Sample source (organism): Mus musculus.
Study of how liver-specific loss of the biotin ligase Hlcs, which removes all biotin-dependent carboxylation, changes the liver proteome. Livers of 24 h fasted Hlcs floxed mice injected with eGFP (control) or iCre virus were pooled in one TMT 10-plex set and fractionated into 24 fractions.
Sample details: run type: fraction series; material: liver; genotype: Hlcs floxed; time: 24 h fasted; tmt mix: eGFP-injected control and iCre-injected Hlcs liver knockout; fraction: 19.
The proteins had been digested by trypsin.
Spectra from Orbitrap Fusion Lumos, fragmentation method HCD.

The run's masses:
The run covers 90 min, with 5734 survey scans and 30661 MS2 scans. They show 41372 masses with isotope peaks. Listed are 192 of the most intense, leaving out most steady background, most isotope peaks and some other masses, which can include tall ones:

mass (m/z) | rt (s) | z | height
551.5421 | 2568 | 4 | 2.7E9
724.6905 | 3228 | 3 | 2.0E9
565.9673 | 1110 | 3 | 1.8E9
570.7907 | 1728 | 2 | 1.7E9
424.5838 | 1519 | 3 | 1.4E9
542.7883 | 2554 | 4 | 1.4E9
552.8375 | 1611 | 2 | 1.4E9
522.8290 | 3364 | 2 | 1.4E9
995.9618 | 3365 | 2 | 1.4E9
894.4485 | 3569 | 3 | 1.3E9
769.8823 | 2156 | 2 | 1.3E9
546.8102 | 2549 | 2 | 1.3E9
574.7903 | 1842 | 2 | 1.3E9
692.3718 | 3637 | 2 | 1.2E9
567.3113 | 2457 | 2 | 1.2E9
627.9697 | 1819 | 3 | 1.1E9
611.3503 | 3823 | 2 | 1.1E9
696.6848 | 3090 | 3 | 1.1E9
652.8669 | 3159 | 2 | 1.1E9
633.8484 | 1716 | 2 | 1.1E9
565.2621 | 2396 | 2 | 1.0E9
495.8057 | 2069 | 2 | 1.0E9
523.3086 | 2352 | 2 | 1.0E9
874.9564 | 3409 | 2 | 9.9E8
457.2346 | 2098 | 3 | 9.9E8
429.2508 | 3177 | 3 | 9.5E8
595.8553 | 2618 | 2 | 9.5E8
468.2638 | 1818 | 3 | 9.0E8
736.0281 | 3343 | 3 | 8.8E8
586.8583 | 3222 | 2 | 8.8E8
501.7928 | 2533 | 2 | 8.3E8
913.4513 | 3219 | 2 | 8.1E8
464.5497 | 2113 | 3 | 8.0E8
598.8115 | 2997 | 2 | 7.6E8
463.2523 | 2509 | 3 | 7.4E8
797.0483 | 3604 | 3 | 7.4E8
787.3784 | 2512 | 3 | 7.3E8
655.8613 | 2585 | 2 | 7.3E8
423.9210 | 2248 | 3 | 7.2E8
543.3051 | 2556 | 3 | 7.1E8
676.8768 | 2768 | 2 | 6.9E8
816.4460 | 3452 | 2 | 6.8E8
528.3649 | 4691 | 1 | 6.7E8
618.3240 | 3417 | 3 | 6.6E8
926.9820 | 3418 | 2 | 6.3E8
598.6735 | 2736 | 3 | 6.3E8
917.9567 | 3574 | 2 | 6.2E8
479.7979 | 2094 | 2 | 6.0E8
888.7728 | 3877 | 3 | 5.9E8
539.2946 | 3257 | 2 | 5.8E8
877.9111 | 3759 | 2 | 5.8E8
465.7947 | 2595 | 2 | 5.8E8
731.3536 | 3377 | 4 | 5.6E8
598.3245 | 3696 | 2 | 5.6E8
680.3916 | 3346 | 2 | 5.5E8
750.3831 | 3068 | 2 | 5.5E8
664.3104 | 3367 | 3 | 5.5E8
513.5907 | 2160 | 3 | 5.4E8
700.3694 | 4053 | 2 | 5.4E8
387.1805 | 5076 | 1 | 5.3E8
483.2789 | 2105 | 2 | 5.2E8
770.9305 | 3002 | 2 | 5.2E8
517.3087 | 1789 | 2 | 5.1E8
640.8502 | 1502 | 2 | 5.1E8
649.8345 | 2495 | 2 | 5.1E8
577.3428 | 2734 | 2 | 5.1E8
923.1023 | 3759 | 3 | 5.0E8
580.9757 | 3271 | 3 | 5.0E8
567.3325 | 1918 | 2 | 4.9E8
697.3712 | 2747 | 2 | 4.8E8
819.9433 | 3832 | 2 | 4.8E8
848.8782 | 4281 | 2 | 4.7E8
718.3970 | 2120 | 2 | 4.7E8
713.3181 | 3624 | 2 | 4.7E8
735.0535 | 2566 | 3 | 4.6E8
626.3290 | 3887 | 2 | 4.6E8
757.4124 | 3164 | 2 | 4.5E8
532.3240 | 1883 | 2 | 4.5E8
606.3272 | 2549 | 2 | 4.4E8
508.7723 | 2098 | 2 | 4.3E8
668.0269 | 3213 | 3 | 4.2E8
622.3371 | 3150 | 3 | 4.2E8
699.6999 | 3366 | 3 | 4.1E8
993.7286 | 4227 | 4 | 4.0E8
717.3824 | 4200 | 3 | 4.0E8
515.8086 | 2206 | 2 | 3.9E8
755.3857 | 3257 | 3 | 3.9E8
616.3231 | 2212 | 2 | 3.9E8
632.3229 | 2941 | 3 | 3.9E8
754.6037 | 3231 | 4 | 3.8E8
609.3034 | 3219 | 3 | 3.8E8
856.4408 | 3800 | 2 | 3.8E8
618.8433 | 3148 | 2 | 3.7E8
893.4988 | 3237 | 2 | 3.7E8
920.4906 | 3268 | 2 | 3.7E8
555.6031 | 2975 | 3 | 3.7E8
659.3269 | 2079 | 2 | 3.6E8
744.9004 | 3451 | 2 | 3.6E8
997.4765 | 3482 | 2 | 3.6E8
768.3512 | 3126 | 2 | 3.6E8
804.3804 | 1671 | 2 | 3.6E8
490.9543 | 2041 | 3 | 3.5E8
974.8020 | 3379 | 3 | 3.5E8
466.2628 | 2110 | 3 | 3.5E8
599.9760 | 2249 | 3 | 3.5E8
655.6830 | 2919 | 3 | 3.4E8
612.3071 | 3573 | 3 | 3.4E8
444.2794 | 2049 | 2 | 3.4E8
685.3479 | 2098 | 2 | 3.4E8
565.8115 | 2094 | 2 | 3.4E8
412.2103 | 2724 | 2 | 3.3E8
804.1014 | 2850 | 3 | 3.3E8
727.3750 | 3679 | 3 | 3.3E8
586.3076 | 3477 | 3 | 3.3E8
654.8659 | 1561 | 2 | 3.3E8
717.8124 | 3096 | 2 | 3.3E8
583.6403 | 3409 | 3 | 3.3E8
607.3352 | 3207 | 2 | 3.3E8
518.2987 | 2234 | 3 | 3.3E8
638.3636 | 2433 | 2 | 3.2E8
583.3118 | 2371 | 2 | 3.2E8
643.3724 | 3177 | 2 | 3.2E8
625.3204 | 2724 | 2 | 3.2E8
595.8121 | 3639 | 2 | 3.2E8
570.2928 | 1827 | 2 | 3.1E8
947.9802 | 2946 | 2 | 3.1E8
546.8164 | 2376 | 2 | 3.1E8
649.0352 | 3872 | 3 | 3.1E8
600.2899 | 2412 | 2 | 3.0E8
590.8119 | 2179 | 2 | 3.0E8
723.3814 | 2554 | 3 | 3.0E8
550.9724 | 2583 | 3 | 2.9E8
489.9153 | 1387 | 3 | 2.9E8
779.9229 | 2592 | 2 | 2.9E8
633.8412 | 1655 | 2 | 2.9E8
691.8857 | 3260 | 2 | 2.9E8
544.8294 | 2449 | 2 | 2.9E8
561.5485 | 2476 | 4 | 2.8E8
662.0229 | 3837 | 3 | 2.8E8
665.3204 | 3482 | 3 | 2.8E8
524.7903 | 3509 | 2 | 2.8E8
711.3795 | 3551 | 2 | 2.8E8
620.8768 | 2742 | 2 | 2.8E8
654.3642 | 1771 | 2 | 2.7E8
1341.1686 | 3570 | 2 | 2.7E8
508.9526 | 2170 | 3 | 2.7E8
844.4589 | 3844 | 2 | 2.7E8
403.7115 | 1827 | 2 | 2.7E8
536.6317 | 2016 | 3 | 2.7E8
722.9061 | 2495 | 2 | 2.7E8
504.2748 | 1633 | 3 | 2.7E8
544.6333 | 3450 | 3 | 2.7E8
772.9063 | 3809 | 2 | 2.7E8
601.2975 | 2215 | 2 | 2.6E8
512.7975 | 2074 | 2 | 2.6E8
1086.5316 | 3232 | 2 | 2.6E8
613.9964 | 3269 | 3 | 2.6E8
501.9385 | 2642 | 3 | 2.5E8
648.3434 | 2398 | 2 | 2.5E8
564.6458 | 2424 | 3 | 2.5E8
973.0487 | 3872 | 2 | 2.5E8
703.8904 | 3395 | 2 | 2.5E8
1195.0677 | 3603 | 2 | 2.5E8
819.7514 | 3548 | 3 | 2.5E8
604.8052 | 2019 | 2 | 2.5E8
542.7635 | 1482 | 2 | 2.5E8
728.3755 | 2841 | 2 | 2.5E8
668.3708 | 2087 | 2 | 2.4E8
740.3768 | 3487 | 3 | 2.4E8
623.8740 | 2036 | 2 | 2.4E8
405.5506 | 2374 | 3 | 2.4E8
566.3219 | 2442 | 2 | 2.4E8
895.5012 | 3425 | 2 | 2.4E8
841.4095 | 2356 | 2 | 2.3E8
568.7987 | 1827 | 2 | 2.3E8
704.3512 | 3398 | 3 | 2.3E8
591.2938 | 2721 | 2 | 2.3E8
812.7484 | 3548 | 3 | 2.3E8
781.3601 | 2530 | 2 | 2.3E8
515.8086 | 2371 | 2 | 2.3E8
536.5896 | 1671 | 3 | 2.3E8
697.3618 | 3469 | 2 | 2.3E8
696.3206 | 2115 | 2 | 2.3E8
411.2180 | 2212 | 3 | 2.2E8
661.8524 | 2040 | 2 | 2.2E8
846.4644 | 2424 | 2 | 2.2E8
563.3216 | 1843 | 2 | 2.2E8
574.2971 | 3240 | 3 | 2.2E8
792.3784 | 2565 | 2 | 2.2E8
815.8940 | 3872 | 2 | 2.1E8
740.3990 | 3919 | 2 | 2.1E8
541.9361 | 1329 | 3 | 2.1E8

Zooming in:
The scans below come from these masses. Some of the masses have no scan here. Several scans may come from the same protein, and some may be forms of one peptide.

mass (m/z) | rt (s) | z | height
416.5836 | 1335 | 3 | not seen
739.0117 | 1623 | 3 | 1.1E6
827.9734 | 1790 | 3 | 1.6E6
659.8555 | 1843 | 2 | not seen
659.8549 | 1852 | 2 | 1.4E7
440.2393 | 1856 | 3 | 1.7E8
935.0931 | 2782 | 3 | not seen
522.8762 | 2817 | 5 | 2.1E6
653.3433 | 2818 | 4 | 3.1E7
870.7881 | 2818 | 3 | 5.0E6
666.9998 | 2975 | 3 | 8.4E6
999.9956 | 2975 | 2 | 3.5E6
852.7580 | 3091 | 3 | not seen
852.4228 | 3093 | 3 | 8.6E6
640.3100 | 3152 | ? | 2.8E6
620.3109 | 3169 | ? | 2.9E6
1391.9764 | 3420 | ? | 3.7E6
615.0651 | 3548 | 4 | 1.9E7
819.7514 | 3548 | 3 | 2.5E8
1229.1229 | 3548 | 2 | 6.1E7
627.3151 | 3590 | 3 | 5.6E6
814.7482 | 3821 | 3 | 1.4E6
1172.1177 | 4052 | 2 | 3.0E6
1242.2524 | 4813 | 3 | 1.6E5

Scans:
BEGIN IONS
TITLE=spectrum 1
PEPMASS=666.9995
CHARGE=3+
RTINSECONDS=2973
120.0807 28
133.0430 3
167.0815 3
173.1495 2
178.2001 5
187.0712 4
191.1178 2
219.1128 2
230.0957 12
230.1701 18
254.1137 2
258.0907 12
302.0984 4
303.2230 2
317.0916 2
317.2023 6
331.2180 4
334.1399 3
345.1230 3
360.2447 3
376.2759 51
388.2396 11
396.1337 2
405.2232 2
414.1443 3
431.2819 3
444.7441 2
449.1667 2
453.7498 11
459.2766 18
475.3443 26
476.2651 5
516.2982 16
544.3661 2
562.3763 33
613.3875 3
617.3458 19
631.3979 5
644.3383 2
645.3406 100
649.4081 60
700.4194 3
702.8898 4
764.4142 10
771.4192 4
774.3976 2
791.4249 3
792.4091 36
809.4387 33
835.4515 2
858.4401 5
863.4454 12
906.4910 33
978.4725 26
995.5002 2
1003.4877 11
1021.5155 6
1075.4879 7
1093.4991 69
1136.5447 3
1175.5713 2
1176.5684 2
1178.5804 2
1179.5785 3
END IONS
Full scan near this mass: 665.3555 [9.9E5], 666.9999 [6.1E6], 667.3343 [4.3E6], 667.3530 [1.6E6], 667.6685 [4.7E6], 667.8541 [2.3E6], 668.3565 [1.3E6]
Putative peptide: [TMT6plex]-SAAGEFADDPC[Carbamidomethyl]SSVK[TMT6plex] (confidence 99%)
Fragment assignments: b(5) (645.3406) | b(9) (1093.4991) | y(4) (649.4081) | y(1) (376.2759) | b(6) (792.4091) | y(3) (562.3763) | y(6) (906.4910) | y(5) (809.4387) | imm(F) (120.0807) | y(2) (475.3443) | b(8) (978.4725) | a(5) (617.3458) | b(3) (459.2766) | whole tag (230.1701) | b(4) (516.2982) | int(PC[Carbamidomethyl]-CO) (230.0957) | b(7) (863.4454) | int(PC[Carbamidomethyl]) (258.0907) | b(2) (388.2396) | y(6)++ (453.7498) | a(6) (764.4142) | b(9)-H2O (1075.4879) | b(1) (317.2023) | y(7) (1021.5155) | y(4)-H2O (631.3979) | int(GE) (187.0712) | int(ADD) (302.0984) | int(GEF) (334.1399) | a(2) (360.2447) | a(3) (431.2819) | int(PC[Carbamidomethyl]S) (345.1230) | imm(C(cam)) (133.0430) | y(8) (1136.5447) | y(5)-H2O (791.4249) | int(FADD) (449.1667) | int(FA) (219.1128) | b(6)-H2O (774.3976) | y(5)++ (405.2232) | a(7) (835.4515) | y(6)-H2O++ (444.7441) | int(FA-CO) (191.1178) | y(3)-H2O (544.3661)

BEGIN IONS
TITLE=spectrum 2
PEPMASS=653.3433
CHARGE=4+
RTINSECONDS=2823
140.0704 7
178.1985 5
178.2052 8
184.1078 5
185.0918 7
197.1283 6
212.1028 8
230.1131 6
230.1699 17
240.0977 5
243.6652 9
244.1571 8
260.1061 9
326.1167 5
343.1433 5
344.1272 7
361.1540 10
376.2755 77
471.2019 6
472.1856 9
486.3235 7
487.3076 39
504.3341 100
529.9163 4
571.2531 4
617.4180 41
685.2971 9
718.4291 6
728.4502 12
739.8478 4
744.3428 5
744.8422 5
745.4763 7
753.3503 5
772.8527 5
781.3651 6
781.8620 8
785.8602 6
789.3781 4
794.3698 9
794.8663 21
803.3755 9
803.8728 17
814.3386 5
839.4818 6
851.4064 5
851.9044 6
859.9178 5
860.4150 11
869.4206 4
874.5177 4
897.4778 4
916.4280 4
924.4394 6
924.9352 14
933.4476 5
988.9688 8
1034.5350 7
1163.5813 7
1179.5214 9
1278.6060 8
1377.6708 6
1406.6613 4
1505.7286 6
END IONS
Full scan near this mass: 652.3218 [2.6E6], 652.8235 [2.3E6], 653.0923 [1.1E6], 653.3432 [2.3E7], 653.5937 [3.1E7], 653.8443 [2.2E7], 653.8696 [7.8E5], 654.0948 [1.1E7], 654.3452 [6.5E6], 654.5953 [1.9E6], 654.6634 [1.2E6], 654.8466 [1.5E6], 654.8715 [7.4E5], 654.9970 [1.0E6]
Putative peptide: QTMQVDEHARPQTTLEQLQK[TMT6plex] (confidence 90%)
Fragment assignments: y(2) (504.3341) | y(1) (376.2755) | y(3) (617.4180) | y(2)-NH3 (487.3076) | whole tag (230.1699) | b(14)-NH3++ (803.8728) | b(16)-NH3++ (924.9352) | y(4)-NH3 (728.4502) | b(15)-NH3++ (860.4150) | b(3) (361.1540) | int(MQ) (260.1061) | b(10)-NH3 (1179.5214) | b(4)-NH3 (472.1856) | b(14)-H2O++ (803.3755) | b(6)-H2O (685.2971) | b(2)-H2O (212.1028) | b(17)-NH3++ (988.9688) | y(2)-NH3++ (244.1571) | y(2)-H2O (486.3235) | y(4) (745.4763) | b(3)-NH3 (344.1272) | b(2) (230.1131) | b(16)-H2O++ (924.4394) | b(4)-H2O (471.2019) | b(16)++ (933.4476) | b(15)-H2O++ (859.9178) | b(3)-H2O (343.1433) | b(13)-NH3++ (753.3503) | b(7)-H2O (814.3386) | y(5) (874.5177) | b(5)-NH3 (571.2531)

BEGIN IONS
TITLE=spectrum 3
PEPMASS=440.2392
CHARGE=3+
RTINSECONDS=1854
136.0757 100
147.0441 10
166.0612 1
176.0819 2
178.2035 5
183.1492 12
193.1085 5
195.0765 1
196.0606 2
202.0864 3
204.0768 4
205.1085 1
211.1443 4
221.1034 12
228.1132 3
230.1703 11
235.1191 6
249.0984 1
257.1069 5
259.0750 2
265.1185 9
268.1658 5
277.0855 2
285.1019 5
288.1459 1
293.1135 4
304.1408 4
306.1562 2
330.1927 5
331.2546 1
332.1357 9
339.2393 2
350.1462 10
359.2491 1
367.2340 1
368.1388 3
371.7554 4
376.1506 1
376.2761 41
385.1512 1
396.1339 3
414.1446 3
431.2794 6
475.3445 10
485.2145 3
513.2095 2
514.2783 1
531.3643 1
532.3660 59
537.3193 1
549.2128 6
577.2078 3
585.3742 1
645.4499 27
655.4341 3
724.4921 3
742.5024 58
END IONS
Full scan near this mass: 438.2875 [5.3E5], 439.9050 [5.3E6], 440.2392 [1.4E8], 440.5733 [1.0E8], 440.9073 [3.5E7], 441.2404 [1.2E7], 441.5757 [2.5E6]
Putative peptide: YEM[Oxidation]HPLGVK[TMT6plex] (confidence 90%); YEMH[Oxidation]PLGVK[TMT6plex] (confidence 5%)
Fragment assignments (best match): imm(Y) (136.0757) | y(3) (532.3660) | y(5) (742.5024) | y(1) (376.2761) | y(4) (645.4499) | int(PL-CO) (183.1492) | whole tag (230.1703) | y(2) (475.3445) | a(2) (265.1185) | int(HP) (235.1191) | a(4) (549.2128) | int(M[Oxidation]H-CO) (257.1069) | int(M[Oxidation]H) (285.1019) | int(PLG) (268.1658) | b(2) (293.1135) | y(5)++ (371.7554) | int(PL) (211.1443) | int(EM[Oxidation]H-H2O) (396.1339) | int(EM[Oxidation]H) (414.1446) | b(4) (577.2078) | int(EM[Oxidation]-H2O) (259.0750) | b(4)-CH4SO (513.2095) | int(EM[Oxidation]) (277.0855) | int(PLGV) (367.2340) | b(3)-CH4SO (376.1506) | y(1)-NH3 (359.2491)

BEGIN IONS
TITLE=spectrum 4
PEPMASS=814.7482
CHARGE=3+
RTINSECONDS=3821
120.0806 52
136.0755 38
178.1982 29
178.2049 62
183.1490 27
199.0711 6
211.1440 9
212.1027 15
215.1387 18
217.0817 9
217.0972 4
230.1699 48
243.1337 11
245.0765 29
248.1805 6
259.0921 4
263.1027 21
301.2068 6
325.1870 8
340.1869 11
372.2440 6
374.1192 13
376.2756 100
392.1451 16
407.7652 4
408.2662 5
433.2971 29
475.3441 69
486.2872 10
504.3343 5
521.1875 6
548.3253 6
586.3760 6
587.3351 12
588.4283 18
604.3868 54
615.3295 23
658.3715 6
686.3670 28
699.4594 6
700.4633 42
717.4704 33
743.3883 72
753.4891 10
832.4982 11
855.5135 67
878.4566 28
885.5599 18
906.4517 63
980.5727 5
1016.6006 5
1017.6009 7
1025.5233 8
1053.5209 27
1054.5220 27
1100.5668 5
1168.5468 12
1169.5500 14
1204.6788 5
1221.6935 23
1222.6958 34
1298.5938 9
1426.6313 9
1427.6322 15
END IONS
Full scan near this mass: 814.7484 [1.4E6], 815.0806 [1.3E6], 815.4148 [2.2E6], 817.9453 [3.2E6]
Putative peptide: [TMT6plex]-AANEAGYFN[Deamidated]EEMAPIEVK[TMT6plex] (confidence 98%)
Fragment assignments: y(1) (376.2756) | b(6) (743.3883) | y(2) (475.3441) | b(7) (906.4517) | y(3) (604.3868) | imm(F) (120.0806) | whole tag (230.1699) | imm(Y) (136.0755) | y(4) (717.4704) | int(N[Deamidated]E) (245.0765) | a(7) (878.4566) | b(5) (686.3670) | int(PI-CO) (183.1490) | b(8) iso1 (1054.5220) | b(8) (1053.5209) | b(4) (615.3295) | int(FN[Deamidated]) (263.1027) | int(IE-CO) (215.1387) | y(6) (885.5599) | int(FN[Deamidated]E) (392.1451) | b(11) iso1 (1427.6322) | b(9) iso1 (1169.5500) | int(N[Deamidated]EE) (374.1192) | b(9) (1168.5468) | a(4) (587.3351) | int(IE) (243.1337) | int(PIE) (340.1869) | b(3) (486.2872) | int(N[Deamidated]E-CO) (217.0817) | b(11) (1426.6313) | int(PI) (211.1440) | a(8) (1025.5233) | b(1) (301.2068) | y(4)-H2O (699.4594) | y(3)-H2O (586.3760) | a(5) (658.3715) | int(FN[Deamidated]EE) (521.1875) | b(2) (372.2440) | y(7) (1016.6006) | y(5)++ (407.7652) | int(EE) (259.0921)

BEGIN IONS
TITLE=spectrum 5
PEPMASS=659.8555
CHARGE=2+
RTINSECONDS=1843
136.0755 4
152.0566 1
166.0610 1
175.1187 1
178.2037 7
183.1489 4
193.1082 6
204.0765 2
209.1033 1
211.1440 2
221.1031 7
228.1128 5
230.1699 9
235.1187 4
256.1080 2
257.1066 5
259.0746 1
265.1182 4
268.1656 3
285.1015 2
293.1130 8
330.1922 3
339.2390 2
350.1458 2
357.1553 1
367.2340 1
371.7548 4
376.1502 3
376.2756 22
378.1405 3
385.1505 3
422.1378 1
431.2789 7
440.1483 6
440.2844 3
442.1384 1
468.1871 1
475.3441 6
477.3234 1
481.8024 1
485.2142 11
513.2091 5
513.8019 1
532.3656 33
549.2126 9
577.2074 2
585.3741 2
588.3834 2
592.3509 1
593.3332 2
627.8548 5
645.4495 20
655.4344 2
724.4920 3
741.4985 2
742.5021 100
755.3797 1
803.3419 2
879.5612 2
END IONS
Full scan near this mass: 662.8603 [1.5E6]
Same neutral mass as scan 3, at another charge and at about the same time. Recurring here: scan 3's b(2), b(4), y(1), y(2), y(3), y(4), y(5) and y(5)++.
Putative peptide: YEM[Oxidation]HPLGVK[TMT6plex] (confidence 99%)
Fragment assignments: y(5) (742.5021) | y(3) (532.3656) | y(1) (376.2756) | y(4) (645.4495) | whole tag (230.1699) | a(4) (549.2126) | b(2) (293.1130) | b(3) (440.1483) | y(2) (475.3441) | int(M[Oxidation]H-CO) (257.1066) | prec-CH4SO++ (627.8548) | b(4)-CH4SO (513.2091) | y(5)++ (371.7548) | int(HP) (235.1187) | imm(Y) (136.0755) | a(2) (265.1182) | int(PL-CO) (183.1489) | b(3)-CH4SO (376.1502) | y(6)++ (440.2844) | int(PLG) (268.1656) | int(M[Oxidation]H) (285.1015) | y(6) (879.5612) | b(4) (577.2074) | int(PL) (211.1440) | y(7)-CH4SO++ (481.8024) | int(PLGV) (367.2340) | b(3)-H2O (422.1378) | y(7)++ (513.8019)

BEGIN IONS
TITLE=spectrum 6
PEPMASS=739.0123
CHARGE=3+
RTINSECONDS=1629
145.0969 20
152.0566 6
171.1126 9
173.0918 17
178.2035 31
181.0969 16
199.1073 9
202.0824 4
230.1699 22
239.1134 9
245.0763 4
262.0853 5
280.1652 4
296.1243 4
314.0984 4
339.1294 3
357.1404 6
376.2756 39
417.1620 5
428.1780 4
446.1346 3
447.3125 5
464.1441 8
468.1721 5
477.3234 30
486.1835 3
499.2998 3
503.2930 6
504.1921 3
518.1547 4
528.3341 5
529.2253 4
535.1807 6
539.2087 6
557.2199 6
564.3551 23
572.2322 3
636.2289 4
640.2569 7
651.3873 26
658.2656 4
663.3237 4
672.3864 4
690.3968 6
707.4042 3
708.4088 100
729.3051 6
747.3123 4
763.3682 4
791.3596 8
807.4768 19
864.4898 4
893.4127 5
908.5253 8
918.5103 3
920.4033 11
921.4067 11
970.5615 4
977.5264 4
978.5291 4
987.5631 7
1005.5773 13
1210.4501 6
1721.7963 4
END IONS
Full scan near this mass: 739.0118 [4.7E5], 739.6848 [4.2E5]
Putative peptide: TAEDSATAM[Oxidation]NSDPTVGSSTK[TMT6plex] (confidence 99%)
Fragment assignments: y(5) (708.4088) | y(1) (376.2756) | y(2) (477.3234) | y(4) (651.3873) | y(3) (564.3551) | whole tag (230.1699) | a(2) (145.0969) | y(6) (807.4768) | b(2) (173.0918) | int(PT-H2O) (181.0969) | y(8) (1005.5773) | int(PT-CO) (171.1126) | int(PT) (199.1073) | y(7) (908.5253) | int(M[Oxidation]NSD) (464.1441) | y(8)-H2O (987.5631) | b(6)-H2O (557.2199) | y(5)-H2O (690.3968) | y(8)++ (503.2930) | b(8)-H2O (729.3051) | b(12) (1210.4501) | b(4) (417.1620) | int(M[Oxidation]N) (262.0853) | b(7)-H2O (658.2656) | int(NS) (202.0824) | b(8) (747.3123) | int(ED) (245.0763) | b(5)-H2O (486.1835) | b(5) (504.1921)

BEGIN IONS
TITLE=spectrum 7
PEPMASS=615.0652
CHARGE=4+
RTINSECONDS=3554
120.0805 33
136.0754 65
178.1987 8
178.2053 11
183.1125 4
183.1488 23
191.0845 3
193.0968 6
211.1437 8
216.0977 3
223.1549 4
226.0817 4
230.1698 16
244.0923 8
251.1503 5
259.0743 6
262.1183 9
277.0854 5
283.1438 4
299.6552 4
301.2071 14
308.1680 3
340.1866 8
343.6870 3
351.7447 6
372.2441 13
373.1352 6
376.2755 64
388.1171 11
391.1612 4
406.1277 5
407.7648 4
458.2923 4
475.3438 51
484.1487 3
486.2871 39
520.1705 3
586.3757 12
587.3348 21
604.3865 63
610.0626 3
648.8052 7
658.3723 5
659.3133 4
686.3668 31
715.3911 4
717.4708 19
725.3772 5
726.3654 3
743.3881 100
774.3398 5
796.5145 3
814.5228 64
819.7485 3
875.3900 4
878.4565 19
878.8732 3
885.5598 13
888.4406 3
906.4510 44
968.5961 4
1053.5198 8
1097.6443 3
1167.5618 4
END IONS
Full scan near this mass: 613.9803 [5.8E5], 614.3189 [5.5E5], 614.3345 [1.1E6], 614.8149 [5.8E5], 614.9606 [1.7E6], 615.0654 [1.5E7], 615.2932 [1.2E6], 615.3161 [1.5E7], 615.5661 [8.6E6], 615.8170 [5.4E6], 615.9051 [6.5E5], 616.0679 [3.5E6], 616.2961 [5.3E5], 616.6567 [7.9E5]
Against scan 4, this peptide measures about 15.01 Da heavier. The peaks in common include that scan's b(7), b(8), y(1), y(2), y(3), y(4), y(5)++ and y(6).
Putative peptide: [TMT6plex]-AANEAGYFNEEM[Oxidation]APIEVK[TMT6plex] (confidence 99%)
Fragment assignments: b(6) (743.3881) | imm(Y) (136.0754) | y(1) (376.2755) | y(5) (814.5228) | y(3) (604.3865) | y(2) (475.3438) | b(7) (906.4510) | b(3) (486.2871) | imm(F) (120.0805) | b(5) (686.3668) | int(PI-CO) (183.1488) | y(4) (717.4708) | a(7) (878.4565) | whole tag (230.1698) | b(1) (301.2071) | y(6) (885.5598) | b(2) (372.2441) | y(3)-H2O (586.3757) | int(EEM[Oxidation]-H2O) (388.1171) | int(FN) (262.1183) | int(PIE) (340.1866) | b(8) (1053.5198) | int(NE) (244.0923) | int(PI) (211.1437) | int(EM[Oxidation]-H2O) (259.0743) | int(NEE) (373.1352) | a(5) (658.3723) | int(EEM[Oxidation]) (406.1277) | b(6)-H2O (725.3772) | int(EM[Oxidation]) (277.0854) | y(7)-CH4SO (968.5961) | int(FNE) (391.1612) | a(3) (458.2923) | b(9) (1167.5618) | y(5)++ (407.7648) | a(6) (715.3911) | int(NE-H2O) (226.0817) | b(6)-NH3 (726.3654) | prec+++ (819.7485) | y(5)-H2O (796.5145) | int(NEEM[Oxidation]) (520.1705) | int(NE-CO) (216.0977) | y(8)-CH4SO (1097.6443) | b(7)-H2O (888.4406)

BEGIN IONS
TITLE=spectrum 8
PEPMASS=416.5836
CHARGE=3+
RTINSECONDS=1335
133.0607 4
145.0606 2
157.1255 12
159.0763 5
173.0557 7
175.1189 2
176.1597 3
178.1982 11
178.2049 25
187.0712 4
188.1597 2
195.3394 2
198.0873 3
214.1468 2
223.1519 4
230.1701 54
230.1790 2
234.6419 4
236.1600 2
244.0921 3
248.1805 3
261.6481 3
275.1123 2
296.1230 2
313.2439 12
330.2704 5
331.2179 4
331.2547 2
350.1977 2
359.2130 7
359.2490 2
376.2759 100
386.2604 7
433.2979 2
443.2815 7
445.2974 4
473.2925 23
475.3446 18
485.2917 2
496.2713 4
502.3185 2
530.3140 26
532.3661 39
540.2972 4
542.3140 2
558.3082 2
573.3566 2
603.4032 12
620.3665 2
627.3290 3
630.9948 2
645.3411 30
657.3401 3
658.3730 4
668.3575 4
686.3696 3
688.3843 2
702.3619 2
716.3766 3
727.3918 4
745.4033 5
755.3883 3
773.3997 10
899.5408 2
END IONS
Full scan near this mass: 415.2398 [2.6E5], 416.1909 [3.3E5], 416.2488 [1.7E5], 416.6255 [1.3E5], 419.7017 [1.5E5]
Putative peptide: DK[TMT6plex]GDAGVK[TMT6plex] (confidence 99%)
Fragment assignments: y(1) (376.2759) | whole tag (230.1701) | y(3) (532.3661) | b(4) (645.3411) | b(3) (530.3140) | b(2) (473.2925) | y(2) (475.3446) | y(4) (603.4032) | b(6) (773.3997) | int(GD) (173.0557) | int(DA-CO) (159.0763) | a(6) (745.4033) | a(2) (445.2974) | int(DA) (187.0712) | int(GDA) (244.0921) | b(6)-H2O (755.3883) | b(5) (716.3766) | b(4)-H2O (627.3290) | int(GD-CO) (145.0606) | a(3) (502.3185) | y(1)-NH3 (359.2490) | a(5) (688.3843)

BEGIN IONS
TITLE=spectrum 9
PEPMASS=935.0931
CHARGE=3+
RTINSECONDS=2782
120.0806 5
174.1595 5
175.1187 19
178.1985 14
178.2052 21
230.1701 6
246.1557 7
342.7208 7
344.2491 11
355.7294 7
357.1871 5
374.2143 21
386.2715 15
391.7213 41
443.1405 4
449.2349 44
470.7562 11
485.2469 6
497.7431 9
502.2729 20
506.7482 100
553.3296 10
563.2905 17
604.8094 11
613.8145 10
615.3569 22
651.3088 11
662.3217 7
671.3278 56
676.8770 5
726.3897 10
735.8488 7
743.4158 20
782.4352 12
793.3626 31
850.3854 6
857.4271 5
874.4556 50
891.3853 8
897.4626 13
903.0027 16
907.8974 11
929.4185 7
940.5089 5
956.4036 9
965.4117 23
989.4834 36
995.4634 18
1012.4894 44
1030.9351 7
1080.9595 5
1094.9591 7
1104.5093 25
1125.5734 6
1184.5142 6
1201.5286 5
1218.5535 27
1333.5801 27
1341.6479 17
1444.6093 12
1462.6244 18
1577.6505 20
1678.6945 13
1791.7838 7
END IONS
Putative peptide: [TMT6plex]-RPSPDDDLTDEDNDDMQLQAQR (confidence 99%)
Fragment assignments: b(7)++ (506.7482) | b(10)++ (671.3278) | y(7) (874.4556) | b(6)++ (449.2349) | b(7) (1012.4894) | b(5)++ (391.7213) | y(8) (989.4834) | b(12)++ (793.3626) | y(10) (1218.5535) | y(11) (1333.5801) | y(9) (1104.5093) | b(15)++ (965.4117) | y(5) (615.3569) | y(3) (374.2143) | y(6) (743.4158) | y(4) (502.2729) | y(13) (1577.6505) | y(1) (175.1187) | b(7)-NH3 (995.4634) | y(12) (1462.6244) | b(8)++ (563.2905) | b(10) (1341.6479) | b(1) (386.2715) | y(14) (1678.6945) | b(6) (897.4626) | b(5) (782.4352) | y(12)-H2O (1444.6093) | b(14)++ (907.8974) | b(9)-H2O++ (604.8094) | b(3)-NH3 (553.3296) | b(9)++ (613.8145) | y(6)-NH3 (726.3897) | b(7)-H2O++ (497.7431) | b(15)-H2O++ (956.4036) | b(16)++ (1030.9351) | y(15) (1791.7838) | b(11)++ (735.8488) | prec-NH3+++ (929.4185) | b(17)++ (1094.9591) | b(10)-H2O++ (662.3217) | b(8) (1125.5734) | whole tag (230.1701) | y(4)-NH3 (485.2469) | b(13)++ (850.3854) | y(10)-NH3 (1201.5286) | y(7)-NH3 (857.4271) | y(3)-NH3 (357.1871) | int(PDDD) (443.1405)

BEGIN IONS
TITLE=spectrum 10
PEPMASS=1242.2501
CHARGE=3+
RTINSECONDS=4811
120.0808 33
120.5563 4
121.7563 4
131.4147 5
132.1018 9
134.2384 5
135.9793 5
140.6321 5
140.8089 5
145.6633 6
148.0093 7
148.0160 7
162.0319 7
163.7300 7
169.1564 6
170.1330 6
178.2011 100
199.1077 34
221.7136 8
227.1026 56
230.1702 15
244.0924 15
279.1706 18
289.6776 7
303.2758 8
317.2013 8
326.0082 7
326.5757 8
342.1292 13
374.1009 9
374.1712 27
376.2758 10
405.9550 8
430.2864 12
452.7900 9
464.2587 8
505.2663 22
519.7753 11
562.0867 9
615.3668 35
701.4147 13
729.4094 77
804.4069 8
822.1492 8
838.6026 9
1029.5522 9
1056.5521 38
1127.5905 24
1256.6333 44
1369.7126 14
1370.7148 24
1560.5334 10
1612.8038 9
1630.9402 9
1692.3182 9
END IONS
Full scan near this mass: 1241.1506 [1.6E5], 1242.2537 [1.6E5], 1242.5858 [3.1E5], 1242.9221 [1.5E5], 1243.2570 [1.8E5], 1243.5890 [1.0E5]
Putative peptide: [TMT6plex]-SLGQNPTEAELQDM[Oxidation]INEVDADGNGTIDFPEFL (confidence 90%)
Fragment assignments: b(5) (729.4094) | b(10) (1256.6333) | b(8) (1056.5521) | b(4) (615.3668) | imm(F) (120.0808) | int(FPE) (374.1712) | b(9) (1127.5905) | b(11) iso1 (1370.7148) | y(4) (505.2663) | y(2) (279.1706) | int(ADG) (244.0924) | whole tag (230.1702) | b(11) (1369.7126) | a(5) (701.4147) | b(2) (430.2864) | b(13) (1612.8038) | y(1) (132.1018) | b(1) (317.2013)

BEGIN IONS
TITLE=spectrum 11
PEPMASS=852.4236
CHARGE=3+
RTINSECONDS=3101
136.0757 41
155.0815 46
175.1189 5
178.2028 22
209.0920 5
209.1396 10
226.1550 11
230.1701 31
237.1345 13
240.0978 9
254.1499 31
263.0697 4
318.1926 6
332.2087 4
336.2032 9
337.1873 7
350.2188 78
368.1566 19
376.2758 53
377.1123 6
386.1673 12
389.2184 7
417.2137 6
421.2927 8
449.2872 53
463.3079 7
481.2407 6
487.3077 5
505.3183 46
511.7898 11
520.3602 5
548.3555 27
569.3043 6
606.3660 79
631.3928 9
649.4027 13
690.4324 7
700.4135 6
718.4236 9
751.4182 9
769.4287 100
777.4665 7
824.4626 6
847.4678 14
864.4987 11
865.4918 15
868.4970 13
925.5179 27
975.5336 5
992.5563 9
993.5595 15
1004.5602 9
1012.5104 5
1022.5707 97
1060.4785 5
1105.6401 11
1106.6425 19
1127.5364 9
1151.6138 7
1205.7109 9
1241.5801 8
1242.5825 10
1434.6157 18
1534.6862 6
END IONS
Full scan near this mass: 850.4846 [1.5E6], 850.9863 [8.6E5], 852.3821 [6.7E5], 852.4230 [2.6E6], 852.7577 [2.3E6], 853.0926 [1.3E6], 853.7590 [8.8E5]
Putative peptide: VIHVVTSEM[Oxidation]DNYEPGVYTEK[TMT6plex] (confidence 99%)
Fragment assignments: y(4) (769.4287) | y(7) (1022.5707) | y(3) (606.3660) | b(3) (350.2188) | b(4) (449.2872) | y(1) (376.2758) | y(2) (505.3183) | int(PG) (155.0815) | imm(Y) (136.0757) | whole tag (230.1701) | int(PGV) (254.1499) | b(5) (548.3555) | y(6) (925.5179) | b(8)-H2O (847.4678) | b(6) (649.4027) | y(5) (868.4970) | int(HV) (237.1345) | y(7)++ (511.7898) | int(HV-CO) (209.1396) | b(11) iso1 (1242.5825) | b(10) (1127.5364) | b(7)-H2O (718.4236) | y(7)-H2O (1004.5602) | int(HVV) (336.2032) | y(4)-H2O (751.4182) | b(6)-H2O (631.3928) | b(11) (1241.5801) | a(4) (421.2927) | y(8) (1151.6138) | int(PGVY) (417.2137) | int(M[Oxidation]DN) (377.1123) | b(9) (1012.5104) | y(2)-H2O (487.3077) | a(5) (520.3602) | b(3)-H2O (332.2087) | int(M[Oxidation]D) (263.0697)

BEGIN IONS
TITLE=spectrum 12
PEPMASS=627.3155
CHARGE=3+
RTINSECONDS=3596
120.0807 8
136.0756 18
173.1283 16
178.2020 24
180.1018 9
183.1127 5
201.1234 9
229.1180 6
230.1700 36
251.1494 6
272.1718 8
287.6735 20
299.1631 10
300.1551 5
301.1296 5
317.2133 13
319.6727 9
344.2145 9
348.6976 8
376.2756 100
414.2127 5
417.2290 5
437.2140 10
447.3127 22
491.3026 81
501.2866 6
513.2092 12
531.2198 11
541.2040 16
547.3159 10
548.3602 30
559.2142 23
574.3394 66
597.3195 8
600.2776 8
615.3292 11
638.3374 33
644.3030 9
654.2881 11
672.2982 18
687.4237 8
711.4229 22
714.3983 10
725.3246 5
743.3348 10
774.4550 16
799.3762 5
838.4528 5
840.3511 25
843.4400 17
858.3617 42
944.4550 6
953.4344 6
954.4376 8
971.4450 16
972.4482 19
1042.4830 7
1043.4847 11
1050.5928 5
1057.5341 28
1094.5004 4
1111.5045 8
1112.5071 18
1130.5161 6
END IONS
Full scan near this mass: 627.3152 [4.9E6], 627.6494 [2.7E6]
Putative peptide: EEYHLADLASLM[Oxidation]DK[TMT6plex] (confidence 99%)
Fragment assignments: y(1) (376.2756) | y(2) (491.3026) | y(3)-CH4SO (574.3394) | b(7) (858.3617) | whole tag (230.1700) | y(3) (638.3374) | b(7)-H2O (840.3511) | b(4) (559.2142) | y(3)-CH4SO++ (287.6735) | b(8) iso1 (972.4482) | imm(Y) (136.0756) | b(5) (672.2982) | y(5)-CH4SO (774.4550) | b(4)-H2O (541.2040) | b(8) (971.4450) | int(SL-CO) (173.1283) | b(5)-H2O (654.2881) | a(4) (531.2198) | b(6) (743.3348) | int(HLAD) (437.2140) | int(SL) (201.1234) | a(5) (644.3030) | y(3)++ (319.6727) | y(4)-CH4SO (687.4237) | b(10)-H2O (1111.5045) | b(9) (1042.4830) | int(HL) (251.1494) | b(8)-H2O (953.4344) | int(DL) (229.1180) | int(LAD) (300.1551) | b(6)-H2O (725.3246) | int(YH) (301.1296) | y(5) (838.4528) | int(YHL) (414.2127) | int(SL-H2O) (183.1127)

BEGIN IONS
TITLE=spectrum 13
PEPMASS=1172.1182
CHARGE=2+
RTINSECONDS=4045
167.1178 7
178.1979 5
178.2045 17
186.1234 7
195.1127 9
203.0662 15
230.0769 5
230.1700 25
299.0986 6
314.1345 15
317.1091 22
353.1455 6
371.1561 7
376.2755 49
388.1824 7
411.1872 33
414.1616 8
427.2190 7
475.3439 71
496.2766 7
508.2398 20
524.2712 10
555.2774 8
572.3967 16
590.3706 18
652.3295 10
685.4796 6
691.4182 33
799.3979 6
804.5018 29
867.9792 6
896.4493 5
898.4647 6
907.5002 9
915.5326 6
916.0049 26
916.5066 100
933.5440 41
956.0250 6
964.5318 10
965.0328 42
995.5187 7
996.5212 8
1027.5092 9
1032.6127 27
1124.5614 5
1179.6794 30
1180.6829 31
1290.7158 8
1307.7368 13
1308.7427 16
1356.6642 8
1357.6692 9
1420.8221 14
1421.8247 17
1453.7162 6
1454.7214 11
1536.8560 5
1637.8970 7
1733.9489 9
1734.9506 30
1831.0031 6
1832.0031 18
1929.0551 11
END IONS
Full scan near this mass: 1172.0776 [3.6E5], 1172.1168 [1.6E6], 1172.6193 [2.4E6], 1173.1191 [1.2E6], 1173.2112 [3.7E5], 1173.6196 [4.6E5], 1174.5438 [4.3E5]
Putative peptide: SDNVPPPTDLQFVELTDVK[TMT6plex] (confidence 99%)
Fragment assignments: y(2) (475.3439) | y(1) (376.2755) | y(6) (933.5440) | int(PPTD) (411.1872) | y(4) (691.4182) | y(8) iso1 (1180.6829) | y(8) (1179.6794) | y(5) (804.5018) | y(7) (1032.6127) | y(14)++ (916.0049) | whole tag (230.1700) | b(3) (317.1091) | int(PPPTD) (508.2398) | y(3) (590.3706) | y(10) iso1 (1421.8247) | y(9) iso1 (1308.7427) | int(PTD) (314.1345) | b(2) (203.0662) | y(10) (1420.8221) | y(9) (1307.7368) | int(PPTDLQ) (652.3295) | y(15)++ (964.5318) | int(PPTDL) (524.2712) | y(13) (1733.9489) | y(14)-NH3++ (907.5002) | int(PP) (195.1127) | int(PTDLQ) (555.2774) | y(9)-NH3 (1290.7158) | int(PP-CO) (167.1178) | int(PTDL) (427.2190) | y(6)-H2O (915.5326) | b(3)-H2O (299.0986) | y(14) (1831.0031) | y(15)-NH3++ (956.0250) | int(DN) (230.0769)

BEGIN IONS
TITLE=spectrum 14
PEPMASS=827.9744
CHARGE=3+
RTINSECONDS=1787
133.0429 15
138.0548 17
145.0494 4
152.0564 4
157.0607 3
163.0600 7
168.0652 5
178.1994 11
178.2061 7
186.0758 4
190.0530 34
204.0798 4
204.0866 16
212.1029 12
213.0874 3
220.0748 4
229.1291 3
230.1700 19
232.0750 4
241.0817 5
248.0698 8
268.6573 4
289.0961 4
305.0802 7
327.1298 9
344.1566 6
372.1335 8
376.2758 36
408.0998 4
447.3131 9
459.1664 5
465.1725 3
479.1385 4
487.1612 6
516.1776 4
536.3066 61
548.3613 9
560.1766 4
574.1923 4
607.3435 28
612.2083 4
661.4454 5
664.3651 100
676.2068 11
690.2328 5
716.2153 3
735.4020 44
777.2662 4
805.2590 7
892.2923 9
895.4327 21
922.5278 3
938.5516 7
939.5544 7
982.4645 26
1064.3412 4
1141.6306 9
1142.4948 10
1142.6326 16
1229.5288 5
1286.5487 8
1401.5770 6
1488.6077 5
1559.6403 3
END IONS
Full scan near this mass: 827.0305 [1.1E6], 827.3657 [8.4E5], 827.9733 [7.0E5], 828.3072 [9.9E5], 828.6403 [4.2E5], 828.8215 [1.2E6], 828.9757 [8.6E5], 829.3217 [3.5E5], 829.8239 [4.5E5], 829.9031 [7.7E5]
Putative peptide: [Acetyl]-M[Oxidation]DPNC[Carbamidomethyl]SC[Carbamidomethyl]ASDGSC[Carbamidomethyl]SC[Carbamidomethyl]AGAC[Carbamidomethyl]K[TMT6plex] (confidence 99%)
Fragment assignments: y(4) (664.3651) | y(2) (536.3066) | y(5) (735.4020) | y(1) (376.2758) | b(1) (190.0530) | y(3) (607.3435) | y(7) (982.4645) | y(6) (895.4327) | whole tag (230.1700) | imm(C(cam)) (133.0429) | int(PN) (212.1029) | b(5) (676.2068) | y(8) (1142.4948) | int(DPN) (327.1298) | int(PNC[Carbamidomethyl]) (372.1335) | y(10) (1286.5487) | int(C[Carbamidomethyl]S) (248.0698) | b(2) (305.0802) | int(DPNC[Carbamidomethyl]) (487.1612) | y(11) (1401.5770) | int(PNC[Carbamidomethyl]S) (459.1664) | int(PNC[Carbamidomethyl]SC[Carbamidomethyl]A) (690.2328) | b(2)-CH4SO (241.0817) | y(9) (1229.5288) | y(12) (1488.6077) | int(C[Carbamidomethyl]A) (232.0750) | b(5)-CH4SO (612.2083) | y(2)++ (268.6573) | int(C[Carbamidomethyl]A-CO) (204.0798) | int(C[Carbamidomethyl]SC[Carbamidomethyl]) (408.0998) | int(C[Carbamidomethyl]SC[Carbamidomethyl]A) (479.1385) | int(C[Carbamidomethyl]S-CO) (220.0748) | b(4) (516.1776) | int(C[Carbamidomethyl]AG) (289.0961) | y(13) (1559.6403) | int(DP) (213.0874)

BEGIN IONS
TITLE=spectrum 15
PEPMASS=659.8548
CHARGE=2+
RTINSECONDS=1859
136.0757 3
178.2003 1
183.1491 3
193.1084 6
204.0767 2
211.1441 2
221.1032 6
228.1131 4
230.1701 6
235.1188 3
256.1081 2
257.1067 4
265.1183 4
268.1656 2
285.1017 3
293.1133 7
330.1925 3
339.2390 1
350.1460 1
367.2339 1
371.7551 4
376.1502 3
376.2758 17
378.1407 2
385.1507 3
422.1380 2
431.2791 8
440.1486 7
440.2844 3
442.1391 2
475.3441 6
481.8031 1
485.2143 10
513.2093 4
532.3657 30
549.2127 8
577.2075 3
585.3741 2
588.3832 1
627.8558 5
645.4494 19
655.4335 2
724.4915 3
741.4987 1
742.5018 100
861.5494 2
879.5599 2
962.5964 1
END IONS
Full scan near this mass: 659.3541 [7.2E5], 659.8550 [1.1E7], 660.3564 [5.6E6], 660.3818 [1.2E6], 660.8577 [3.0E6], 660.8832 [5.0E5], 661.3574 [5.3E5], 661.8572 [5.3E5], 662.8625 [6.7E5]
Same neutral mass as scan 3, in a different charge state and at about the same time. Shared peaks include that scan's b(2), b(4), y(1), y(2), y(3), y(4), y(5) and y(5)++.
Putative peptide: YEM[Oxidation]HPLGVK[TMT6plex] (confidence 99%)
Fragment assignments: y(5) (742.5018) | y(3) (532.3657) | y(4) (645.4494) | y(1) (376.2758) | a(4) (549.2127) | b(3) (440.1486) | b(2) (293.1133) | whole tag (230.1701) | y(2) (475.3441) | prec-CH4SO++ (627.8558) | b(4)-CH4SO (513.2093) | y(5)++ (371.7551) | int(M[Oxidation]H-CO) (257.1067) | a(2) (265.1183) | int(HP) (235.1188) | imm(Y) (136.0757) | y(6)++ (440.2844) | b(3)-CH4SO (376.1502) | b(4) (577.2075) | int(M[Oxidation]H) (285.1017) | int(PL-CO) (183.1491) | int(PLG) (268.1656) | y(6) (879.5599) | int(PL) (211.1441) | b(3)-H2O (422.1380) | int(PLGV) (367.2339) | y(7)-CH4SO (962.5964)

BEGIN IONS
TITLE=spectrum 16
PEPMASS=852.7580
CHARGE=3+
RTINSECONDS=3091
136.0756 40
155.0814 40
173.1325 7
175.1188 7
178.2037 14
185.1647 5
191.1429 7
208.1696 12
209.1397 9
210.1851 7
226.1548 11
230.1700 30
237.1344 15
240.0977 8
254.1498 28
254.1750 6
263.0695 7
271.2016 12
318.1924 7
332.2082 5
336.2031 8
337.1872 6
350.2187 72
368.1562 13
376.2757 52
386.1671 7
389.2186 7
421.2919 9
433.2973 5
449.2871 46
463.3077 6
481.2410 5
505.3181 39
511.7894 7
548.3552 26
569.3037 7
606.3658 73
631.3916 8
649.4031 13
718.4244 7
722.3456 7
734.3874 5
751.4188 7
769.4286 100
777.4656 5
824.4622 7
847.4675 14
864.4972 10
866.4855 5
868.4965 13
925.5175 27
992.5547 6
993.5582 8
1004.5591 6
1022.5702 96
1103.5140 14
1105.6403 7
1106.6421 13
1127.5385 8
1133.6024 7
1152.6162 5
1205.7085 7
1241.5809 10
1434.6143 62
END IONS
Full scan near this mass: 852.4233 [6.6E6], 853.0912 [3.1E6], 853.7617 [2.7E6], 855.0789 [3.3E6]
Relative to scan 11, this peptide measures about 1.00 Da heavier. Shared peaks include scan 11's y(1), y(2), y(3), y(4), y(5), y(6), y(7) and y(7)++.
Putative peptide: [TMT6plex]-HVVTSEMDNYEPGVYTEK[TMT6plex] (confidence 90%)
Fragment assignments: y(4) (769.4286) | y(7) (1022.5702) | y(3) (606.3658) | y(1) (376.2757) | imm(Y) (136.0756) | int(PG) (155.0814) | y(2) (505.3181) | whole tag (230.1700) | int(PGV) (254.1498) | y(6) (925.5175) | y(5) (868.4965) | y(4)-H2O (751.4188) | y(7)++ (511.7894) | y(8)-H2O (1133.6024) | y(7)-H2O (1004.5591)

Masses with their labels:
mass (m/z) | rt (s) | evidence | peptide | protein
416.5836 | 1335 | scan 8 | DK[TMT6plex]GDAGVK[TMT6plex] | Bdh1
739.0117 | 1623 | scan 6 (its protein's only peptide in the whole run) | TAEDSATAM[Oxidation]NSDPTVGSSTK[TMT6plex] | Rbm47 (rests on one peptide)
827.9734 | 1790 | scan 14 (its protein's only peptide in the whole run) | [Acetyl]-M[Oxidation]DPNC[Carbamidomethyl]SC[Carbamidomethyl]ASDGSC[Carbamidomethyl]SC[Carbamidomethyl]AGAC[Carbamidomethyl]K[TMT6plex] | Mt2 (rests on one peptide)
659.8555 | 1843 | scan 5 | YEM[Oxidation]HPLGVK[TMT6plex] | Bdh1
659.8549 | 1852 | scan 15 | YEM[Oxidation]HPLGVK[TMT6plex] | Bdh1
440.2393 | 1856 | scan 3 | YEM[Oxidation]HPLGVK[TMT6plex] (site uncertain) | Bdh1
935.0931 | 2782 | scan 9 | [TMT6plex]-RPSPDDDLTDEDNDDMQLQAQR | Nedd4
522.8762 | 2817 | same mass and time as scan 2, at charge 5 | QTMQVDEHARPQTTLEQLQK[TMT6plex] | Acaa2
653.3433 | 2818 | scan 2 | QTMQVDEHARPQTTLEQLQK[TMT6plex] | Acaa2
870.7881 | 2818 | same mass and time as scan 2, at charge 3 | QTMQVDEHARPQTTLEQLQK[TMT6plex] | Acaa2
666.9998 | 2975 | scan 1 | [TMT6plex]-SAAGEFADDPC[Carbamidomethyl]SSVK[TMT6plex] | Ctnna1
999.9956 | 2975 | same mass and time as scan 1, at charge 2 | [TMT6plex]-SAAGEFADDPC[Carbamidomethyl]SSVK[TMT6plex] | Ctnna1
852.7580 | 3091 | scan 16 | [TMT6plex]-HVVTSEMDNYEPGVYTEK[TMT6plex] | Ctnna1
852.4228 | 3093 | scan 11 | VIHVVTSEM[Oxidation]DNYEPGVYTEK[TMT6plex] | Ctnna1
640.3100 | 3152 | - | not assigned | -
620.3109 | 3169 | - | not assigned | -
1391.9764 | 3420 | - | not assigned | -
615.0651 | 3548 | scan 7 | [TMT6plex]-AANEAGYFNEEM[Oxidation]APIEVK[TMT6plex] | Acaa2
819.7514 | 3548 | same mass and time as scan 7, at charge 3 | [TMT6plex]-AANEAGYFNEEM[Oxidation]APIEVK[TMT6plex] | Acaa2
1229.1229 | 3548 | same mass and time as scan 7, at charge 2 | [TMT6plex]-AANEAGYFNEEM[Oxidation]APIEVK[TMT6plex] | Acaa2
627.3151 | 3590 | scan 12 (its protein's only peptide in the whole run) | EEYHLADLASLM[Oxidation]DK[TMT6plex] | Mrps27 (rests on one peptide)
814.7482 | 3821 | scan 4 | [TMT6plex]-AANEAGYFN[Deamidated]EEMAPIEVK[TMT6plex] | Acaa2
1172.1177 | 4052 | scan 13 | SDNVPPPTDLQFVELTDVK[TMT6plex] | Fn1
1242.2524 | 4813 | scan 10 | [TMT6plex]-SLGQNPTEAELQDM[Oxidation]INEVDADGNGTIDFPEFL | Calm1

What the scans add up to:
- Scans 1, 11 and 16: 3 peptides of Catenin alpha-1 (Ctnna1, P26231). These scans cover residues 106-120 and 552-571 of its 906 residues.
- Scans 2, 4 and 7: 2 peptides of 3-ketoacyl-CoA thiolase, mitochondrial (Acaa2, Q8BWT1). These scans cover residues 192-209 and 215-234 of its 397 residues.
- Scans 3, 5, 8 and 15: 2 peptides of D-beta-hydroxybutyrate dehydrogenase, mitochondrial (Bdh1, Q80XN0). These scans cover residues 90-97 and 224-232 of its 343 residues.